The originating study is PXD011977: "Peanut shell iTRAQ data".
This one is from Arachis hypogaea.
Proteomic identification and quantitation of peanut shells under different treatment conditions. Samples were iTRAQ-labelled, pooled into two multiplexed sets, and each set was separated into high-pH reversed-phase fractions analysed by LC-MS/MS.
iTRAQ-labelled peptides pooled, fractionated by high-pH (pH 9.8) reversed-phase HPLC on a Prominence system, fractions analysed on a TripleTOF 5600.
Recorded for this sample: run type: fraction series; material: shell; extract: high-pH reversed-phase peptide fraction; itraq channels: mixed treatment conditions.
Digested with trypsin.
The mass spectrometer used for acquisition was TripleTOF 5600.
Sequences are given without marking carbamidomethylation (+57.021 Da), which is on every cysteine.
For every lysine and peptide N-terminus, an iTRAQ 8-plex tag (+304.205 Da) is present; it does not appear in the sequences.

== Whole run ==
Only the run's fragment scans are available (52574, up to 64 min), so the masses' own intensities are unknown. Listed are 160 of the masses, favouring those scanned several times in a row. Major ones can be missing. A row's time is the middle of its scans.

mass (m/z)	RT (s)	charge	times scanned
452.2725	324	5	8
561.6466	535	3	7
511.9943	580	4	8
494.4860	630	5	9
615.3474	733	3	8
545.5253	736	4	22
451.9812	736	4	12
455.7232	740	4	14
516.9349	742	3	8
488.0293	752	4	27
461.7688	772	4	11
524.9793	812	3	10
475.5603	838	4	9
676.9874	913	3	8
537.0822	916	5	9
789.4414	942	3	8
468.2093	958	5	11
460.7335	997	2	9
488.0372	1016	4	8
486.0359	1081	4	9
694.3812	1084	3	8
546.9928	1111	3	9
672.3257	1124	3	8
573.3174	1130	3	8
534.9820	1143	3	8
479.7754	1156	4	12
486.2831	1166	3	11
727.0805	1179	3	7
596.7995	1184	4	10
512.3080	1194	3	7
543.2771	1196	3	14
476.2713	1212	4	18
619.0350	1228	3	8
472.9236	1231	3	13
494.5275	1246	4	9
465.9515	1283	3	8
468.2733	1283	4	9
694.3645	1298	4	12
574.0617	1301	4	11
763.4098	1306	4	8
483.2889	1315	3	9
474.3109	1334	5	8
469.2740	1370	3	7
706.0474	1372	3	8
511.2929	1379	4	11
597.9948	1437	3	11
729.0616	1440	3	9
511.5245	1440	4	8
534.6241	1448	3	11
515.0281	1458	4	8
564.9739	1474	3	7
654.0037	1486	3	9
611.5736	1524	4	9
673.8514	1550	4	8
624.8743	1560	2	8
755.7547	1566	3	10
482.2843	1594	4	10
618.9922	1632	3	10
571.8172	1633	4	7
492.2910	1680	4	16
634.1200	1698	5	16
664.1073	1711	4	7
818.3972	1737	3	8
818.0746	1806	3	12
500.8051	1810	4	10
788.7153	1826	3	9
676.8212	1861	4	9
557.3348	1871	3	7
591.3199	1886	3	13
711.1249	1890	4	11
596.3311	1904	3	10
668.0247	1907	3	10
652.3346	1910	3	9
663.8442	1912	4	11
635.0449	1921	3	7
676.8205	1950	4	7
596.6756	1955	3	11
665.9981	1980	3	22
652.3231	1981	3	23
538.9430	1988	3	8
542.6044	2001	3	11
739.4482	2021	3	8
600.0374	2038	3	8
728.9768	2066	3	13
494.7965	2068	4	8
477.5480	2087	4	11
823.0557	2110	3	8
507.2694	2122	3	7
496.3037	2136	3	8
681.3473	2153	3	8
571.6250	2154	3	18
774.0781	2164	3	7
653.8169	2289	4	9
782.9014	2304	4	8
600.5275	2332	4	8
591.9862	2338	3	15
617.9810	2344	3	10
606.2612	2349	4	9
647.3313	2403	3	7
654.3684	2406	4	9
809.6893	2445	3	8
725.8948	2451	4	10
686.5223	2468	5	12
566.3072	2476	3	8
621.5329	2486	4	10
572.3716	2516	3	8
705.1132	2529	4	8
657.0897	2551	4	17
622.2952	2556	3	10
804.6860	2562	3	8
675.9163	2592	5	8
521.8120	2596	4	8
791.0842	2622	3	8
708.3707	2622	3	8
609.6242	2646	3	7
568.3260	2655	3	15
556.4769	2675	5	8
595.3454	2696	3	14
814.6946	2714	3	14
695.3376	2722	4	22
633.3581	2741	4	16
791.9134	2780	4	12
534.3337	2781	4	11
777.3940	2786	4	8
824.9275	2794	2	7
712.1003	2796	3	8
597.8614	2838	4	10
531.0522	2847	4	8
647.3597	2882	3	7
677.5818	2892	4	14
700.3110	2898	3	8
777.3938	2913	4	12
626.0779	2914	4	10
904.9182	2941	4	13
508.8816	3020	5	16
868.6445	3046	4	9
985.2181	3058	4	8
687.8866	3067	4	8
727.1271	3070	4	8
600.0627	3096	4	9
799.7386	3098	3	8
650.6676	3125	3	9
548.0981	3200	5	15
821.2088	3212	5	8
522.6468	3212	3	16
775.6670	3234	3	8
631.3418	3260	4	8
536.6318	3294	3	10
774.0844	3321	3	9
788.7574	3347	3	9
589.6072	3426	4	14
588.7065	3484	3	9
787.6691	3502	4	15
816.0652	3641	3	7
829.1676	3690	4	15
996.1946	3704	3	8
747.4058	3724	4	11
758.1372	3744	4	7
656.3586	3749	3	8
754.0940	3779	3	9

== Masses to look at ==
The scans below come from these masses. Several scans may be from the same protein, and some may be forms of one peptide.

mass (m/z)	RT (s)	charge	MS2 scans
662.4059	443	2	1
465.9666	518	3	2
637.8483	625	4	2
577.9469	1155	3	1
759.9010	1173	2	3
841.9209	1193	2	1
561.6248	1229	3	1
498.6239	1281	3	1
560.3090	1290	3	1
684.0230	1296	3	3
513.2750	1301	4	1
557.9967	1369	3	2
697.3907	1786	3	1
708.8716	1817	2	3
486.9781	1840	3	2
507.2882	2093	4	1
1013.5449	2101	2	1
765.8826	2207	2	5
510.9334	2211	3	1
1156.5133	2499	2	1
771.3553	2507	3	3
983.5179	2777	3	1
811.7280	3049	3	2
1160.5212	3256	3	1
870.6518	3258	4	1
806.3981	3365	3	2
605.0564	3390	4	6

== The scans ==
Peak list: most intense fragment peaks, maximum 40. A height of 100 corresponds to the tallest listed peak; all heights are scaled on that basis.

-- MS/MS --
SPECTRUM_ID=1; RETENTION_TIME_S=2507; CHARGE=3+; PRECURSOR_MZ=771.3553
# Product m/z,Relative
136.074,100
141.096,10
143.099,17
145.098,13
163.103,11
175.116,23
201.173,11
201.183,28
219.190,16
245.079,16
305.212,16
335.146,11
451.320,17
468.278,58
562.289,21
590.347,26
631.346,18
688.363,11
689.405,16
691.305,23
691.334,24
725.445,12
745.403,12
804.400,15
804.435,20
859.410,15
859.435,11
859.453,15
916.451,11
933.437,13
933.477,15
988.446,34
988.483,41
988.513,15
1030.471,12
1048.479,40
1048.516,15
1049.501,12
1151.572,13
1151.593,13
Explained peaks: 175.116 -> y1 +R, 335.146 -> y2 +C, 804.400 -> y6, 933.437 -> y7 +E, 1048.479 -> y8 +D, 468.278 -> b1 +Y, 631.346 -> b2 +Y, 688.363 -> b3 +G, 859.435 -> b5 +GN, 988.483 -> b6 +E, 1030.471 -> y8-H2O, 245.079 -> internal DE, 136.074 -> imm. Y, 305.212 -> tag ion
Suggested sequence: YYGGNEYIDEIENLCR [0.99]

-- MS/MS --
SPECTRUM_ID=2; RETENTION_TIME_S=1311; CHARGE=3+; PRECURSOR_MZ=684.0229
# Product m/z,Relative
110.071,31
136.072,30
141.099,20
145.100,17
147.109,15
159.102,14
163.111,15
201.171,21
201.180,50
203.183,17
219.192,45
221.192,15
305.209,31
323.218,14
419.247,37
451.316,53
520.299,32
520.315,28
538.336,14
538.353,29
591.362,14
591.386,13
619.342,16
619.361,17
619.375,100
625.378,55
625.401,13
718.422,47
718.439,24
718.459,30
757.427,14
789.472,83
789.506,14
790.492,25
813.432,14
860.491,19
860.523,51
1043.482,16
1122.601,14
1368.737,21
Explained peaks: 451.316 -> y1 +K, 538.353 -> y2 +S, 625.378 -> y3 +S, 813.432 -> y5 +GM, 1043.482 -> y7 +DN[Deamidated], 419.247 -> b1 +N, 520.299 -> b2 +T, 619.375 -> b3 +V, 718.439 -> b4 +V, 789.472 -> b5 +A, 860.523 -> b6 +A, 1122.601 -> b8 +FD, 591.386 -> a3, 305.209 -> tag ion
Suggested sequence: NTVVAAFDN[Deamidated]GMSSK [0.90]; or NTVVAAFDNGMSSK via the M+1 peak [0.05]
The 1 Da shift has two readings: isotope or deamidation.

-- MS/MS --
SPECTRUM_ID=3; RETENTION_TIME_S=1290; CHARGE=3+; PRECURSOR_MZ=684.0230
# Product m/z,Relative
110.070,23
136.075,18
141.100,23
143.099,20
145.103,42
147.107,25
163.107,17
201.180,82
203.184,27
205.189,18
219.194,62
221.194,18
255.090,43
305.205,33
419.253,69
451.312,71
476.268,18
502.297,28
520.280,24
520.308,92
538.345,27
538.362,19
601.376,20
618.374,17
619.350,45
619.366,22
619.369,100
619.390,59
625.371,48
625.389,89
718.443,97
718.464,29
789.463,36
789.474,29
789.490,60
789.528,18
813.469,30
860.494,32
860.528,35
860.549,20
Same precursor as scan 2 and at about the same time. Shared peaks include that scan's b2, b3, b4, b5, b6, y1, y2 and y3.
Explained peaks: 451.312 -> y1 +K, 538.345 -> y2 +S, 625.389 -> y3 +S, 419.253 -> b1 +N, 520.308 -> b2 +T, 619.369 -> b3 +V, 718.443 -> b4 +V, 789.474 -> b5 +A, 860.528 -> b6 +A, 502.297 -> b2-H2O
Suggested sequence: NTVVAAFDN[Deamidated]GMSSK [0.70]; or NTVVAAFDNGMSSK via the M+1 peak [0.20]
The 1 Da shift has two readings: isotope or deamidation.

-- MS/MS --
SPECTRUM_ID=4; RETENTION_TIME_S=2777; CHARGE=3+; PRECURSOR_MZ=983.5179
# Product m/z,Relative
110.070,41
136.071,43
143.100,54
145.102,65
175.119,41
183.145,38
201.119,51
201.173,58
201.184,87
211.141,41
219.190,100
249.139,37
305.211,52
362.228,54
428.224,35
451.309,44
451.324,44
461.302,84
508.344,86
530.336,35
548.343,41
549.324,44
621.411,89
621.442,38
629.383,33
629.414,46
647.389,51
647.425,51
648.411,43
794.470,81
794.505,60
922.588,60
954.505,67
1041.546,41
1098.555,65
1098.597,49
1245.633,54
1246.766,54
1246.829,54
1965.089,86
Explained peaks: 451.324 -> y1 +K, 508.344 -> y2 +G, 922.588 -> y6, 1246.766 -> y9 +PIN, 362.228 -> b1 +G, 461.302 -> b2 +V, 548.343 -> b3 +S, 794.470 -> b5 +VF, 954.505 -> b6 +C, 1041.546 -> b7 +S, 1098.555 -> b8 +G, 1245.633 -> b9 +F, 629.383 -> b4-H2O, 305.211 -> tag ion
Suggested sequence: GVSVFCSGFQTVEPINTSILGK [0.99]

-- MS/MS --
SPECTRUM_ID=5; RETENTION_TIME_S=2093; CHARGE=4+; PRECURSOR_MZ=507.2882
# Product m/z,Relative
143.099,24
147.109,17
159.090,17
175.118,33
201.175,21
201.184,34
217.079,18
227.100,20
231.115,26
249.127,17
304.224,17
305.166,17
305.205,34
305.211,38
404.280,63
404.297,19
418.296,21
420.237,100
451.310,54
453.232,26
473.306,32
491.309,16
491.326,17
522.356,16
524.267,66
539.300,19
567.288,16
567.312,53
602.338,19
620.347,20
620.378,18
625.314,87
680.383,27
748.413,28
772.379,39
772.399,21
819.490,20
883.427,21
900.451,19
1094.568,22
Explained peaks: 451.310 -> y1 +K, 522.356 -> y2 +A, 819.490 -> y5 +PEA, 420.237 -> b1 +D, 567.312 -> b2 +F, 680.383 -> b3 +I, 1094.568 -> b7, 305.211 -> tag ion
Suggested sequence: DFIEGLDIPEAAK [0.99]
Probably mixed in: VSEQFTAMFR [z=3] - 175.118 -> y1, 453.232 -> y3, 524.267 -> y4, 625.314 -> y5, 748.413 -> b4, 772.379 -> y6

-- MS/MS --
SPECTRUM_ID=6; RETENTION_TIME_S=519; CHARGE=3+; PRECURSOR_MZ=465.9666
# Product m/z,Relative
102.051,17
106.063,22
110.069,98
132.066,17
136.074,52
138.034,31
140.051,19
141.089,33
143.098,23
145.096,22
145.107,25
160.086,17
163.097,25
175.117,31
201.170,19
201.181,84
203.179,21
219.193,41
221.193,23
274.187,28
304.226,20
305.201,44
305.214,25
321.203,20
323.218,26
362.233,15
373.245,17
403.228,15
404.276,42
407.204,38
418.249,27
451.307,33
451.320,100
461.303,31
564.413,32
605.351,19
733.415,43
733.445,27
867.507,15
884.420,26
Explained peaks: 451.320 -> y1 +K, 564.413 -> y2 +I, 404.276 -> b1 +V, 461.303 -> b2 +G, 605.351 -> b4 +SG, 733.415 -> b5 +Q, 274.187 -> y2-NH3++, 305.214 -> tag ion
Suggested sequence: VGSGQVIK [0.99]

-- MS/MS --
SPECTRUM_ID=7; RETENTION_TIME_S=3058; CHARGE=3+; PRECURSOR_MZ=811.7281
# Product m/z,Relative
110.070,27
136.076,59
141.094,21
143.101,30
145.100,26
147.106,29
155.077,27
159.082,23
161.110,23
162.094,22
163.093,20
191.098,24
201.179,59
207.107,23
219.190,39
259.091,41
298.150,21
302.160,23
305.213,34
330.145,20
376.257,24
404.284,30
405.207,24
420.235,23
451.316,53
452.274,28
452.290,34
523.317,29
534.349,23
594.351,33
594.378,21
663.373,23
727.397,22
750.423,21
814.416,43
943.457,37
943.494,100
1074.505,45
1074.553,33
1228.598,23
Explained peaks: 451.316 -> y1 +K, 727.397 -> y3 +EM[Oxidation], 814.416 -> y4 +S, 452.274 -> b1 +F, 523.317 -> b2 +A, 594.351 -> b3 +A, 943.494 -> b6 +SFD, 1074.505 -> b7 +M, 1228.598 -> b9 +PG, 534.349 -> y2-CH4SO, 750.423 -> y4-CH4SO, 663.373 -> b4-H2O, 305.213 -> tag ion
Suggested sequence: FAASFDMPGFLMSEM[Oxidation]K [0.98]

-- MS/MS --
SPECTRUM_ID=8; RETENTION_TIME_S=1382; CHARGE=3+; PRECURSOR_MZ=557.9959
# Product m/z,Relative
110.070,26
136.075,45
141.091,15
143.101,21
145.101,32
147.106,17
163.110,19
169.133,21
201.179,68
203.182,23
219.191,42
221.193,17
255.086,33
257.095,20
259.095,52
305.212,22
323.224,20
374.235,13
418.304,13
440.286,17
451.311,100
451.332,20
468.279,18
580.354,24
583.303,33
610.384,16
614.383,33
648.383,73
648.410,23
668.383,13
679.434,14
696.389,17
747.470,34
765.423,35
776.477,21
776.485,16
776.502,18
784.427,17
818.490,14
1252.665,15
Explained peaks: 451.311 -> y1 +K, 580.354 -> y2 +E, 679.434 -> y3 +V, 776.485 -> y4 +P, 468.279 -> b1 +Y, 583.303 -> b2 +D, 696.389 -> b3 +L, 765.423 -> b4-H2O, 440.286 -> a1, 668.383 -> a3, 136.075 -> imm. Y, 305.212 -> tag ion
Suggested sequence: YDLSIPVEK [0.99]

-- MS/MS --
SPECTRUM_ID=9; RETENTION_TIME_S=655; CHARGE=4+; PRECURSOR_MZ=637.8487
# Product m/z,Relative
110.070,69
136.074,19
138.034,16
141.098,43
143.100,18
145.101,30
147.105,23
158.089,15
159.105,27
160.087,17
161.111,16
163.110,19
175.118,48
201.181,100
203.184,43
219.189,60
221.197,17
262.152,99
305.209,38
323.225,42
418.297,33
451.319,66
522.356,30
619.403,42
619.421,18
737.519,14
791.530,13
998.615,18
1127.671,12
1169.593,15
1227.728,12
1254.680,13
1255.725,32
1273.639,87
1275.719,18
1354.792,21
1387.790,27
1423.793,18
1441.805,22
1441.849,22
Explained peaks: none made
Suggested sequence: unknown

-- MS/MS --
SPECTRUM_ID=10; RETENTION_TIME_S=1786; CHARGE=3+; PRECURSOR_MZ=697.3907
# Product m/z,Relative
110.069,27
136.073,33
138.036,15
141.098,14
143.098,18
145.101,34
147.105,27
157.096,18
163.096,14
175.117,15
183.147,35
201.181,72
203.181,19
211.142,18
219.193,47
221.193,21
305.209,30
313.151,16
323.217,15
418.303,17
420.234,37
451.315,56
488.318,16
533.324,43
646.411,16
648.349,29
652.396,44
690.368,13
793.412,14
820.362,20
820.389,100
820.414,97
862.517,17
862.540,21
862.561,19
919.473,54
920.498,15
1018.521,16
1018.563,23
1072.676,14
Explained peaks: 451.315 -> y1 +K, 652.396 -> y3 +SN, 862.540 -> y5 +PI, 488.318 -> y6++ +L, 1072.676 -> y7 +P, 418.303 -> b1 +L, 533.324 -> b2 +D, 648.349 -> b3 +D, 820.389 -> b5 +GD, 919.473 -> b6 +V, 1018.521 -> b7 +V
Suggested sequence: LDDGDVVPLPISNK [0.99]

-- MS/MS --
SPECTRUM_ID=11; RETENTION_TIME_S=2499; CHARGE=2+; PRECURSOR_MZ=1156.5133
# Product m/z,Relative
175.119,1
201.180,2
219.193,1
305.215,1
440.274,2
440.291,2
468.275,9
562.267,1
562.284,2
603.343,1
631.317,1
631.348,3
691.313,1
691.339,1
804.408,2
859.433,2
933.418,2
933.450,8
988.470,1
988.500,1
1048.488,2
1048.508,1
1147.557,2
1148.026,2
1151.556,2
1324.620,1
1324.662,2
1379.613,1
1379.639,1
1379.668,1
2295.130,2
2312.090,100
Same neutral mass as scan 1, at another charge and at about the same time. Recurring here: scan 1's b1, b2, b5, b6, y1, y6, y7 and y8.
Explained peaks: 175.119 -> y1 +R, 562.284 -> y4 +NLC, 691.313 -> y5 +E, 804.408 -> y6 +I, 933.450 -> y7 +E, 1048.488 -> y8 +D, 1324.620 -> y10 +YI, 468.275 -> b1 +Y, 631.348 -> b2 +Y, 859.433 -> b5 +GGN, 988.470 -> b6 +E, 1379.639 -> b9 +YID, 440.274 -> a1, 603.343 -> a2, 1147.557 -> prec-H2O++, 1148.026 -> prec-NH3++, 2312.090 -> prec, 305.215 -> tag ion
Suggested sequence: YYGGNEYIDEIENLCR [0.99]

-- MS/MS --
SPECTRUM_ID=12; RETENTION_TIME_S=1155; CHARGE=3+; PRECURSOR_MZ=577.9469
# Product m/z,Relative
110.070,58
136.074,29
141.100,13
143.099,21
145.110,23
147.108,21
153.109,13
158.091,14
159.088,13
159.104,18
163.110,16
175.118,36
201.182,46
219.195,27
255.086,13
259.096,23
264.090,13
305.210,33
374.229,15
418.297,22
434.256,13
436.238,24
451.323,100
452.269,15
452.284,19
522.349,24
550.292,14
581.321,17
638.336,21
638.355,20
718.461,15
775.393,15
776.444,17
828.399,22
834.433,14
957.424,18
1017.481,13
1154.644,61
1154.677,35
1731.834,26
Explained peaks: 175.118 -> y1 +R, 550.292 -> y4 +EFV, 828.399 -> y6 +YD, 957.424 -> y7 +E, 452.284 -> b1 +F, 581.321 -> b2 +E, 638.336 -> b3 +G, 775.393 -> b4 +H, 158.091 -> y1-NH3, 110.070 -> imm. H, 136.074 -> imm. Y, 305.210 -> tag ion
Suggested sequence: FEGHEYDEFVR [0.99]

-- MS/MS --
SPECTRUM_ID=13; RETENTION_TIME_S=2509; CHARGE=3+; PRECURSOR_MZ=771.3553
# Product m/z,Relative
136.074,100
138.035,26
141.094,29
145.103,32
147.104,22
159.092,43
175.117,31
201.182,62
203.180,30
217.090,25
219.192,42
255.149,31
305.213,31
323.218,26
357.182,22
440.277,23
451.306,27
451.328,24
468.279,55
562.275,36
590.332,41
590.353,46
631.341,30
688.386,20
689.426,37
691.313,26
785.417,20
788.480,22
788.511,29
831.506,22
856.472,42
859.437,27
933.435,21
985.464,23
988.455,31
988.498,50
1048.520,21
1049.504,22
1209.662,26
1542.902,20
Same precursor as scan 1 and at about the same time. Recurring here: scan 1's b1, b2, b5, y1 and y7.
Explained peaks: 175.117 -> y1 +R, 562.275 -> y4 +NLC, 691.313 -> y5 +E, 933.435 -> y7 +EI, 468.279 -> b1 +Y, 631.341 -> b2 +Y, 859.437 -> b5 +GGN, 988.455 -> b6 +E, 440.277 -> a1, 136.074 -> imm. Y, 305.213 -> tag ion
Suggested sequence: YYGGNEYIDEIENLCR [0.99]

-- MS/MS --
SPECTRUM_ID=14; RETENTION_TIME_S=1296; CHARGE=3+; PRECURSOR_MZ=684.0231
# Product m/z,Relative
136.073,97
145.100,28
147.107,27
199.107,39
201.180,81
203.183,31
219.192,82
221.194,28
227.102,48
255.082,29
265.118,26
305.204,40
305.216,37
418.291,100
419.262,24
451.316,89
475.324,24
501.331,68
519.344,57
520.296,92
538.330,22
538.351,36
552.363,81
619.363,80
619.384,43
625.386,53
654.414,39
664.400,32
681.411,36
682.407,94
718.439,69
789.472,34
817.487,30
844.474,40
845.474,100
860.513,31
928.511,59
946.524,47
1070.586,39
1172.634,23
The same precursor as scan 2 and at about the same time. Shared peaks include that scan's b2, b3, b4, b5, b6, y1, y2 and y3.
Explained peaks: 451.316 -> y1 +K, 538.351 -> y2 +S, 625.386 -> y3 +S, 419.262 -> b1 +N, 520.296 -> b2 +T, 619.363 -> b3 +V, 718.439 -> b4 +V, 789.472 -> b5 +A, 860.513 -> b6 +A
Suggested sequence: NTVVAAFDN[Deamidated]GMSSK [0.70]; or NTVVAAFDNGMSSK via the M+1 peak [0.20]
The 1 Da shift has two readings: isotope or deamidation.

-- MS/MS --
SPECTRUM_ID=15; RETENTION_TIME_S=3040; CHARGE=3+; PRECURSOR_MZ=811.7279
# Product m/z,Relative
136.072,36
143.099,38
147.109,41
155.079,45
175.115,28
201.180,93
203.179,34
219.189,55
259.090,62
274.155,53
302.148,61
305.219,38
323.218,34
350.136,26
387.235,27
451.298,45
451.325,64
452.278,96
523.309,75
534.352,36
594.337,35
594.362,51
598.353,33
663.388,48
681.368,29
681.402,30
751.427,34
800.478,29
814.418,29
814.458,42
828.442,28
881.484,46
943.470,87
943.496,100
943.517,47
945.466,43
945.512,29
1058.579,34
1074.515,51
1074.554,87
The same precursor as scan 7 and at about the same time. Recurring here: scan 7's b1, b2, b3, b7, y1 and y4.
Explained peaks: 451.325 -> y1 +K, 598.353 -> y2 +M[Oxidation], 814.418 -> y4 +SE, 945.466 -> y5 +M, 452.278 -> b1 +F, 523.309 -> b2 +A, 594.362 -> b3 +A, 828.442 -> b5 +SF, 943.470 -> b6 +D, 1074.515 -> b7 +M, 534.352 -> y2-CH4SO, 663.388 -> b4-H2O, 302.148 -> internal PGF
Suggested sequence: FAASFDMPGFLMSEM[Oxidation]K [0.99]

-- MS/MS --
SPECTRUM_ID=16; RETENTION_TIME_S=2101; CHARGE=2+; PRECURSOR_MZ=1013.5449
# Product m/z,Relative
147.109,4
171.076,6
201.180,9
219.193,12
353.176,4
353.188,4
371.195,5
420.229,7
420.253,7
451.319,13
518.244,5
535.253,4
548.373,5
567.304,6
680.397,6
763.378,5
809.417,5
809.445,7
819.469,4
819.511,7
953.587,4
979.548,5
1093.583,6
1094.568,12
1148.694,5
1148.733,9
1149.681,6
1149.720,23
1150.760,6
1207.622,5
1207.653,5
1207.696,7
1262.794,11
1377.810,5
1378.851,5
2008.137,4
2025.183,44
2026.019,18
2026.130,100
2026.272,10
The same neutral mass as scan 5, in a different charge state and at about the same time. Shared peaks include scan 5's b2, b3, b7 and y1.
Explained peaks: 451.319 -> y1 +K, 567.304 -> b2 +DF, 680.397 -> b3 +I, 809.445 -> b4 +E, 979.548 -> b6 +GL, 1094.568 -> b7 +D, 1207.653 -> b8 +I, 2026.130 -> prec
Suggested sequence: DFIEGLDIPEAAK [0.90]

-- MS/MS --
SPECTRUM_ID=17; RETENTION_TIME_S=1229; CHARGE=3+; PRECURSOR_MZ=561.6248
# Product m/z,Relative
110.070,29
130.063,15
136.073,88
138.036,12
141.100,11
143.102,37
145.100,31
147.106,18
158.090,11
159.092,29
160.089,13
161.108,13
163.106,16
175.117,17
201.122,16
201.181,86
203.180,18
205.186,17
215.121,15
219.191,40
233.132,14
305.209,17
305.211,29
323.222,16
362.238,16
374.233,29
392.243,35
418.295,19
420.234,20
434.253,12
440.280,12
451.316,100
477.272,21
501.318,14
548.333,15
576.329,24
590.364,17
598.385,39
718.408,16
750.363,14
Explained peaks: 451.316 -> y1 +K, 598.385 -> y2 +F, 392.243 -> b1 +S, 750.363 -> b4 +WGD, 136.073 -> imm. Y, 159.092 -> imm. W, 305.211 -> tag ion
Suggested sequence: SWGDDGYFK [0.99]

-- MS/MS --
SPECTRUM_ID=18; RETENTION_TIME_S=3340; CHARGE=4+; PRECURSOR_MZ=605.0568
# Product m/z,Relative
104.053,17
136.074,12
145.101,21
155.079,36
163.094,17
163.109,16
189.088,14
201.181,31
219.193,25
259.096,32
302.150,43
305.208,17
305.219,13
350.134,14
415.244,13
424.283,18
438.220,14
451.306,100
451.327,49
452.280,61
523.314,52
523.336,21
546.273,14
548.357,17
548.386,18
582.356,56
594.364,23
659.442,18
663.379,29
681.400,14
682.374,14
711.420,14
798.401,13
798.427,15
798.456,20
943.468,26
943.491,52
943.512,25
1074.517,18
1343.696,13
Relative to scan 15, the neutral mass is about 15.96 Da lighter. The peaks in common include scan 15's b1, b2, b3, b6, b7 and y1.
Explained peaks: 451.327 -> y1 +K, 582.356 -> y2 +M, 798.427 -> y4 +SE, 1343.696 -> y9, 452.280 -> b1 +F, 523.314 -> b2 +A, 594.364 -> b3 +A, 681.400 -> b4 +S, 943.491 -> b6 +FD, 1074.517 -> b7 +M, 663.379 -> b4-H2O, 424.283 -> a1, 302.150 -> internal PGF, 350.134 -> internal SFD, 546.273 -> internal PGFLM, 104.053 -> imm. M
Suggested sequence: FAASFDMPGFLMSEMK [0.99]

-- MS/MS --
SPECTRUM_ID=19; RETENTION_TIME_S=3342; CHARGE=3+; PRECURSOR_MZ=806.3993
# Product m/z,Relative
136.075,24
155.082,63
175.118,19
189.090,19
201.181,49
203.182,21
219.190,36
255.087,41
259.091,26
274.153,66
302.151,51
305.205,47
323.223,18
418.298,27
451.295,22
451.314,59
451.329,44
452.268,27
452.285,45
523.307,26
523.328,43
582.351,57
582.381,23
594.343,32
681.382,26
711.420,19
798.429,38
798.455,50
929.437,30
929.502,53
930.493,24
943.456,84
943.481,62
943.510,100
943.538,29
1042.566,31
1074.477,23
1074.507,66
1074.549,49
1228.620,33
The same neutral mass as scan 18, at another charge and at about the same time. The peaks in common include scan 18's b1, b6, b7, y2 and y4.
Explained peaks: 451.314 -> y1 +K, 582.351 -> y2 +M, 798.429 -> y4 +SE, 1042.566 -> y6 +LM, 452.285 -> b1 +F, 523.328 -> b2 +A, 681.382 -> b4 +AS, 943.481 -> b6 +FD, 1074.507 -> b7 +M, 1228.620 -> b9 +PG, 302.151 -> internal PGF
Suggested sequence: FAASFDMPGFLMSEMK [0.99]

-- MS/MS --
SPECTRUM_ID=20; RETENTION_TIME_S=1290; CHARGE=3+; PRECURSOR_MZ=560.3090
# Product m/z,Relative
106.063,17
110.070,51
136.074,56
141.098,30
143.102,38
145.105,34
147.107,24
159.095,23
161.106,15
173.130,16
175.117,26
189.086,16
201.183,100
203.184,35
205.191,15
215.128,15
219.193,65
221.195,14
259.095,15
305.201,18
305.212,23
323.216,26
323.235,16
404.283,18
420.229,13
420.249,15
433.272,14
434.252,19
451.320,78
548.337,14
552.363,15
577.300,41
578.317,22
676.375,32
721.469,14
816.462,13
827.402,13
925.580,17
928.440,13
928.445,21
Explained peaks: none made
Suggested sequence: unassigned

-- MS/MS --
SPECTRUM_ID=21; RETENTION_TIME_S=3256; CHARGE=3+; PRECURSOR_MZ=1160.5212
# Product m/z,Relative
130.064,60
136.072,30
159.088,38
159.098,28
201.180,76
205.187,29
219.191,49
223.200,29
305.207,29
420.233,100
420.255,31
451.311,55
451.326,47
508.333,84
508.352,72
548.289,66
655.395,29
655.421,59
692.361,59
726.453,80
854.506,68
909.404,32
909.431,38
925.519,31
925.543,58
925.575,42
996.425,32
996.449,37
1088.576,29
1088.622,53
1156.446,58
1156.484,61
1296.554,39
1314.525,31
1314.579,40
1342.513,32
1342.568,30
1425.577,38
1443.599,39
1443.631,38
Explained peaks: 451.311 -> y1 +K, 508.333 -> y2 +G, 655.395 -> y3 +F, 726.453 -> y4 +A, 854.506 -> y5 +Q, 925.543 -> y6 +A, 1088.622 -> y7 +Y, 420.233 -> b1 +D, 548.289 -> b2 +Q, 692.361 -> b4 +GS, 909.404 -> b6 +CG, 996.425 -> b7 +S, 1156.484 -> b8 +C, 1342.568 -> b9 +W, 1443.599 -> b10 +T, 1425.577 -> b10-H2O
Suggested sequence: DQGSCGSCWTFSTTGALEAAYAQAFGK [0.99]

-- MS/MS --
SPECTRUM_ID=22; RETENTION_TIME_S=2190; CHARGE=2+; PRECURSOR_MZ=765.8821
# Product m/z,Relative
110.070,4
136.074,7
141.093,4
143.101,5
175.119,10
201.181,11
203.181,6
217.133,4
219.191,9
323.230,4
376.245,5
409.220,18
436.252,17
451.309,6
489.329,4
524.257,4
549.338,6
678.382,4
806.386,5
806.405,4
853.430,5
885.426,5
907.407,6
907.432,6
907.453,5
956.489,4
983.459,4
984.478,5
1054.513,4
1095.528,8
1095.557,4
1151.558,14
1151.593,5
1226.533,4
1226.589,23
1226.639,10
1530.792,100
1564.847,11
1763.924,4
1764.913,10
Explained peaks: 175.119 -> y1 +R, 409.220 -> y3 +YA, 524.257 -> y4 +D, 1095.528 -> y9, 436.252 -> b1 +M, 549.338 -> b2 +I, 678.382 -> b3 +E, 136.074 -> imm. Y
Suggested sequence: MIESLEDYAR [0.99]

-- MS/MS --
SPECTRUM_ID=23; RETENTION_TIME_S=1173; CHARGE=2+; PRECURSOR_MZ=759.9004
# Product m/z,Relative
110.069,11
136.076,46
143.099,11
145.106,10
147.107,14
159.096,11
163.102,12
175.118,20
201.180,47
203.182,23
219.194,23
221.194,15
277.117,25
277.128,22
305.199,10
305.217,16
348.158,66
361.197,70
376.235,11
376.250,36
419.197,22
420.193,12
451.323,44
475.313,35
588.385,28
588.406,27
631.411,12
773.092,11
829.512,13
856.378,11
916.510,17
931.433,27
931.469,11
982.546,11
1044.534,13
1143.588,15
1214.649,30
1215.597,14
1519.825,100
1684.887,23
Explained peaks: 175.118 -> y1 +R, 361.197 -> y2 +W, 931.433 -> y7, 1143.588 -> y9 +VL, 376.250 -> b1 +A, 475.313 -> b2 +V, 588.406 -> b3 +L
Suggested sequence: AVLPETQDWR [0.99]

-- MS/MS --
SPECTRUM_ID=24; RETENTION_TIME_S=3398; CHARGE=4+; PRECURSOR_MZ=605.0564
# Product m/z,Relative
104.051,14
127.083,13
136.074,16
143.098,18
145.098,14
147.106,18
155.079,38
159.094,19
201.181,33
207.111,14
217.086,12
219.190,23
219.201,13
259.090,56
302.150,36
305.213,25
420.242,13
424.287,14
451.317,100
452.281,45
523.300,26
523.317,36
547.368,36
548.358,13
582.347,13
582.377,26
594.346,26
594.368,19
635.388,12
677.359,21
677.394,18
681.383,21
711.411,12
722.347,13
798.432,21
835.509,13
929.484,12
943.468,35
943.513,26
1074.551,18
The same precursor as scan 18. Recurring here: that scan's b1, b2, y1 and y4.
Explained peaks: 451.317 -> y1 +K, 711.411 -> y3 +EM, 798.432 -> y4 +S, 929.484 -> y5 +M, 452.281 -> b1 +F, 523.317 -> b2 +A, 594.346 -> b3 +A, 681.383 -> b4 +S, 943.468 -> b6 +FD, 424.287 -> a1, 302.150 -> internal PGF, 104.051 -> imm. M, 305.213 -> tag ion
Suggested sequence: FAASFDMPGFLMSEMK [0.99]

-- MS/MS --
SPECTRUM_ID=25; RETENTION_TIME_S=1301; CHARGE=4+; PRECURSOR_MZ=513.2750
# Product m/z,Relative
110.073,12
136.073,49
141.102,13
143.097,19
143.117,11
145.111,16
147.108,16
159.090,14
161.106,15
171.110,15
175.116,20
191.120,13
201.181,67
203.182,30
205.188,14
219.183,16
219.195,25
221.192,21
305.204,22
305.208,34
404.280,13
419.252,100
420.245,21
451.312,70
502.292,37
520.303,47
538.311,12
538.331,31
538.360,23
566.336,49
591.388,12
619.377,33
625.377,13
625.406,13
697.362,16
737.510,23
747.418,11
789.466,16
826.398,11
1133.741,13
Explained peaks: 451.312 -> y1 +K, 538.360 -> y2 +S, 625.377 -> y3 +S, 419.252 -> b1 +N, 520.303 -> b2 +T, 619.377 -> b3 +V, 789.466 -> b5 +VA, 502.292 -> b2-H2O, 591.388 -> a3, 305.208 -> tag ion
Suggested sequence: NTVVAAFDNGMSSK via the M+1 peak [0.60]; or NTVVAAFDN[Deamidated]GMSSK [0.40]
The 1 Da shift has two readings: isotope or deamidation.

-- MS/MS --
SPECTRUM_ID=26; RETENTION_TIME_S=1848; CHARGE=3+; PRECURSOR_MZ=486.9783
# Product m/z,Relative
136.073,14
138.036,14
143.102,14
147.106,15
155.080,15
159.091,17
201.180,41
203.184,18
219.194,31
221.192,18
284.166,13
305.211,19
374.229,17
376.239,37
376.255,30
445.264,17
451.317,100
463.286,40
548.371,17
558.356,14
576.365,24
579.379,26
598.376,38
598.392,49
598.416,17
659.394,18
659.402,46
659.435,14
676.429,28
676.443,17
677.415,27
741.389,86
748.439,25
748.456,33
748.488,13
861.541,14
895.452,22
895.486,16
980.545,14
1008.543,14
Explained peaks: 451.317 -> y1 +K, 598.392 -> y2 +F, 376.255 -> b1 +A, 463.286 -> b2 +S, 576.365 -> b3 +L, 677.415 -> b4 +T, 748.456 -> b5 +A, 861.541 -> b6 +L, 445.264 -> b2-H2O, 558.356 -> b3-H2O, 659.402 -> b4-H2O, 548.371 -> a3
Suggested sequence: ASLTALFK [0.99]

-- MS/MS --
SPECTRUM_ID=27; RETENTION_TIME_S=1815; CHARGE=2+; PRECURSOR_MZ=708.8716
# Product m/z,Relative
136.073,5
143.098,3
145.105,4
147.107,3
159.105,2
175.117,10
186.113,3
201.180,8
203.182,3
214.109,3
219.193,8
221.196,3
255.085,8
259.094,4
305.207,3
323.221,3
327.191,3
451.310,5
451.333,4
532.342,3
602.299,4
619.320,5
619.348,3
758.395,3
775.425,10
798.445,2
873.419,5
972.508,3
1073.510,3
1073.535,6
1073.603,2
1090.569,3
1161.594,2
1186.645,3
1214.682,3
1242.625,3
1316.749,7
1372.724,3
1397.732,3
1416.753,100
Explained peaks: 175.117 -> y1 +R, 619.320 -> y5, 775.425 -> y6 +R, 798.445 -> b4, 1242.625 -> b8, 602.299 -> y5-NH3, 758.395 -> y6-NH3, 1416.753 -> prec, 136.073 -> imm. Y
Suggested sequence: SYSRSPPYR [0.20]; or EIGHGMLAER [0.15]
The fragments do not clearly separate these candidates.

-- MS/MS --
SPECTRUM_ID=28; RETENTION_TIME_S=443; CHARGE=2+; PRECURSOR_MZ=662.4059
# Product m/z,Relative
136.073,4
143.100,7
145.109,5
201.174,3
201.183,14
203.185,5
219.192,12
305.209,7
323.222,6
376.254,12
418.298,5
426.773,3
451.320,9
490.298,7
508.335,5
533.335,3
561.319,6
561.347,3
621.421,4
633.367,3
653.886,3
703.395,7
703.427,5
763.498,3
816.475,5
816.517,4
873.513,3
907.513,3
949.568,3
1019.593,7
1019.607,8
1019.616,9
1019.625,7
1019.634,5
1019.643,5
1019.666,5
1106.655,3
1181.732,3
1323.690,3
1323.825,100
Explained peaks: 451.320 -> y1 +K, 508.335 -> y2 +G, 621.421 -> y3 +L, 763.498 -> y5 +AA, 376.254 -> b1 +A, 490.298 -> b2 +N, 561.319 -> b3 +A, 703.395 -> b5 +AA, 816.475 -> b6 +L, 873.513 -> b7 +G, 533.335 -> a3, 1323.825 -> prec
Suggested sequence: ANAAALGK [0.99]

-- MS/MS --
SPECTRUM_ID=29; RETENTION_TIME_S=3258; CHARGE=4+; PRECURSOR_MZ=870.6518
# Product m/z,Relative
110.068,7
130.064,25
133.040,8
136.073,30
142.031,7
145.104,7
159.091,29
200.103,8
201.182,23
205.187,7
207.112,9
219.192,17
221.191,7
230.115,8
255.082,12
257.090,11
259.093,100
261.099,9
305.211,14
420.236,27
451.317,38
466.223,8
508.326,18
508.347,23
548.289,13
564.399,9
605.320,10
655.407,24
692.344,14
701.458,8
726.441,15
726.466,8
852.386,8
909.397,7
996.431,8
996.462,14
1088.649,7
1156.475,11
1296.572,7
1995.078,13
The same neutral mass as scan 21, in a different charge state and at about the same time. The peaks in common include that scan's b2, b4, b6, b7, b8, y1, y3 and y4.
Explained peaks: 451.317 -> y1 +K, 508.347 -> y2 +G, 655.407 -> y3 +F, 726.441 -> y4 +A, 420.236 -> b1 +D, 548.289 -> b2 +Q, 605.320 -> b3 +G, 692.344 -> b4 +S, 852.386 -> b5 +C, 909.397 -> b6 +G, 996.431 -> b7 +S, 1156.475 -> b8 +C, 200.103 -> internal AQ, 230.115 -> internal TGA, 136.073 -> imm. Y, 159.091 -> imm. W, 305.211 -> tag ion
Suggested sequence: DQGSCGSCWTFSTTGALEAAYAQAFGK [0.90]

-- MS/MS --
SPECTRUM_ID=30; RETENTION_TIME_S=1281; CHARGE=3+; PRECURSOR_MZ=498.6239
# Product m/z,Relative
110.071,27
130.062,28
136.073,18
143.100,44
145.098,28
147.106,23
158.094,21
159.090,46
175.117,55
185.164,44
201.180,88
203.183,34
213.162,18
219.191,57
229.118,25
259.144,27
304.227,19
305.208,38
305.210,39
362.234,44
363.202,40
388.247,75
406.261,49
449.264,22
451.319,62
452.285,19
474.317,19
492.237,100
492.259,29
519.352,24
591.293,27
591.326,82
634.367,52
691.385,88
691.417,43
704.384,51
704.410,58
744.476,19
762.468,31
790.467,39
Explained peaks: 175.117 -> y1 +R, 363.202 -> y3 +ST, 492.237 -> y4 +E, 704.384 -> y6 +LV, 406.261 -> b1 +T, 519.352 -> b2 +L, 634.367 -> b3 +D, 691.385 -> b4 +G, 790.467 -> b5 +V, 158.094 -> y1-NH3, 259.144 -> y2-NH3, 305.210 -> tag ion
Suggested sequence: TLDGVLVESTR [0.99]

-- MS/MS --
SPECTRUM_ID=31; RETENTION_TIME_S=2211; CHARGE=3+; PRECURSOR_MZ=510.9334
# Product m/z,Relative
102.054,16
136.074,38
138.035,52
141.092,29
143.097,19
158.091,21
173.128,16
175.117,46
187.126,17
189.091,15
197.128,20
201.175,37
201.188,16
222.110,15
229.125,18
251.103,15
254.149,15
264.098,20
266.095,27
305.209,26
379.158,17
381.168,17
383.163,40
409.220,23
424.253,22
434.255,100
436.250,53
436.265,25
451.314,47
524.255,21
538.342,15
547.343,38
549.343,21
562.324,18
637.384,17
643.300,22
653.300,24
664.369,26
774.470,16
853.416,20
Same neutral mass as scan 22, at another charge and at about the same time. Shared peaks include that scan's b1, b2, y1, y3 and y4.
Explained peaks: 175.117 -> y1 +R, 409.220 -> y3 +YA, 524.255 -> y4 +D, 653.300 -> y5 +E, 853.416 -> y7 +SL, 436.250 -> b1 +M, 549.343 -> b2 +I, 158.091 -> y1-NH3, 136.074 -> imm. Y
Suggested sequence: MIESLEDYAR [0.99]

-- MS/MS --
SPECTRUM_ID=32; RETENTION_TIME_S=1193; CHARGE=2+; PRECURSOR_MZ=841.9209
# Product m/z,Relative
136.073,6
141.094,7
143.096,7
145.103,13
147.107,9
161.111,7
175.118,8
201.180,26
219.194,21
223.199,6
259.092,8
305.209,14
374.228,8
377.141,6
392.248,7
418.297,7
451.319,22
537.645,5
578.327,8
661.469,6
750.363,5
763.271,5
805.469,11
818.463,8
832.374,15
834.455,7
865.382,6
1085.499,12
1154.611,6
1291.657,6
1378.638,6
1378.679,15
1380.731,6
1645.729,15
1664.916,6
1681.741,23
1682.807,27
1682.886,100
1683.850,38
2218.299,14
The same neutral mass as scan 17, at another charge. Shared peaks include scan 17's b1, b4 and y1.
Explained peaks: 451.319 -> y1 +K, 818.463 -> y4 +GYF, 392.248 -> b1 +S, 578.327 -> b2 +W, 750.363 -> b4 +GD, 865.382 -> b5 +D, 1085.499 -> b7 +GY
Suggested sequence: SWGDDGYFK [0.90]

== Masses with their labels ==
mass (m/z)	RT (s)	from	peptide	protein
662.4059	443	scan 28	ANAAALGK	Serine hydroxymethyltransferase (A0A444ZRW6)
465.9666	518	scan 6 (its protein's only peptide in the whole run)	VGSGQVIK	peptidylprolyl isomerase (A0A445E417) (rests on one peptide)
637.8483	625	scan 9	unknown	-
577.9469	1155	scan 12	FEGHEYDEFVR	protein disulfide-isomerase (A0A444Y916)
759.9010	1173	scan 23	AVLPETQDWR	Thiol protease aleurain-like (A0A445DW87)
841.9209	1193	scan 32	SWGDDGYFK	Thiol protease aleurain-like (A0A445DW87)
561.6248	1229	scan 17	SWGDDGYFK	Thiol protease aleurain-like (A0A445DW87)
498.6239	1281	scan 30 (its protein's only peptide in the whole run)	TLDGVLVESTR	peptidylprolyl isomerase (A0A445ARD4) (rests on one peptide)
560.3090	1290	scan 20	unknown	-
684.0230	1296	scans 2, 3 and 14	NTVVAAFDN[Deamidated]GMSSK	protein disulfide-isomerase (A0A444Y916)
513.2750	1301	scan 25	NTVVAAFDNGMSSK via the M+1 peak (uncertain)	protein disulfide-isomerase (A0A444Y916)
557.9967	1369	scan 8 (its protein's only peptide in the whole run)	YDLSIPVEK	D-2-hydroxyglutarate dehydrogenase (A0A444WRD4) (rests on one peptide)
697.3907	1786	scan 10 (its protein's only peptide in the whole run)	LDDGDVVPLPISNK	AP-3 complex subunit delta (A0A445DX80) (rests on one peptide)
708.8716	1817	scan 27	SYSRSPPYR (only a guess)	-
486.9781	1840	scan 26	ASLTALFK	Apoptosis inhibitor 5 (A0A445DQT5)
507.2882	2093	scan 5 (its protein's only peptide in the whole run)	DFIEGLDIPEAAK	Adenylosuccinate lyase (A0A444Y1C4) (rests on one peptide)
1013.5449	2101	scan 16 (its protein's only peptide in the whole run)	DFIEGLDIPEAAK	Adenylosuccinate lyase (A0A444Y1C4) (rests on one peptide)
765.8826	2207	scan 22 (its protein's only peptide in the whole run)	MIESLEDYAR	GB1/RHD3-type G domain-containing protein (A0A445BP95) (rests on one peptide)
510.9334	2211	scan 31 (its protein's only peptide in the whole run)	MIESLEDYAR	GB1/RHD3-type G domain-containing protein (A0A445BP95) (rests on one peptide)
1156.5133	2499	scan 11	YYGGNEYIDEIENLCR	Serine hydroxymethyltransferase (A0A444ZRW6)
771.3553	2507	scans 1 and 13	YYGGNEYIDEIENLCR	Serine hydroxymethyltransferase (A0A444ZRW6)
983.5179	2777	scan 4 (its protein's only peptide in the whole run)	GVSVFCSGFQTVEPINTSILGK	Uncharacterized protein (A0A445EP60) (rests on one peptide)
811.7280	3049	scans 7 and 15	FAASFDMPGFLMSEM[Oxidation]K	Serine hydroxymethyltransferase (A0A444ZRW6)
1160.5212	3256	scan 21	DQGSCGSCWTFSTTGALEAAYAQAFGK	Thiol protease aleurain-like (A0A445DW87)
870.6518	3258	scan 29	DQGSCGSCWTFSTTGALEAAYAQAFGK	Thiol protease aleurain-like (A0A445DW87)
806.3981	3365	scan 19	FAASFDMPGFLMSEMK	Serine hydroxymethyltransferase (A0A444ZRW6)
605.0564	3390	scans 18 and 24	FAASFDMPGFLMSEMK	Serine hydroxymethyltransferase (A0A444ZRW6)

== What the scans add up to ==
- Scans 1, 7, 11, 13, 15, 18, 19, 24 and 28: 3 peptides of Serine hydroxymethyltransferase (Ahy_B03g061764, A0A444ZRW6). These scans cover residues 68-83, 320-327 and 456-471 of its 474 residues.
- Scans 2, 3, 12, 14 and 25: 2 peptides of protein disulfide-isomerase (Ahy_A07g037335, A0A444Y916). These scans cover residues 220-230 and 371-384 of its 541 residues.
- Scans 17, 21, 23, 29 and 32: 3 peptides of Thiol protease aleurain-like (Ahy_A03g013804, A0A445DW87). These scans cover residues 144-153, 163-189 and 335-343 of its 363 residues.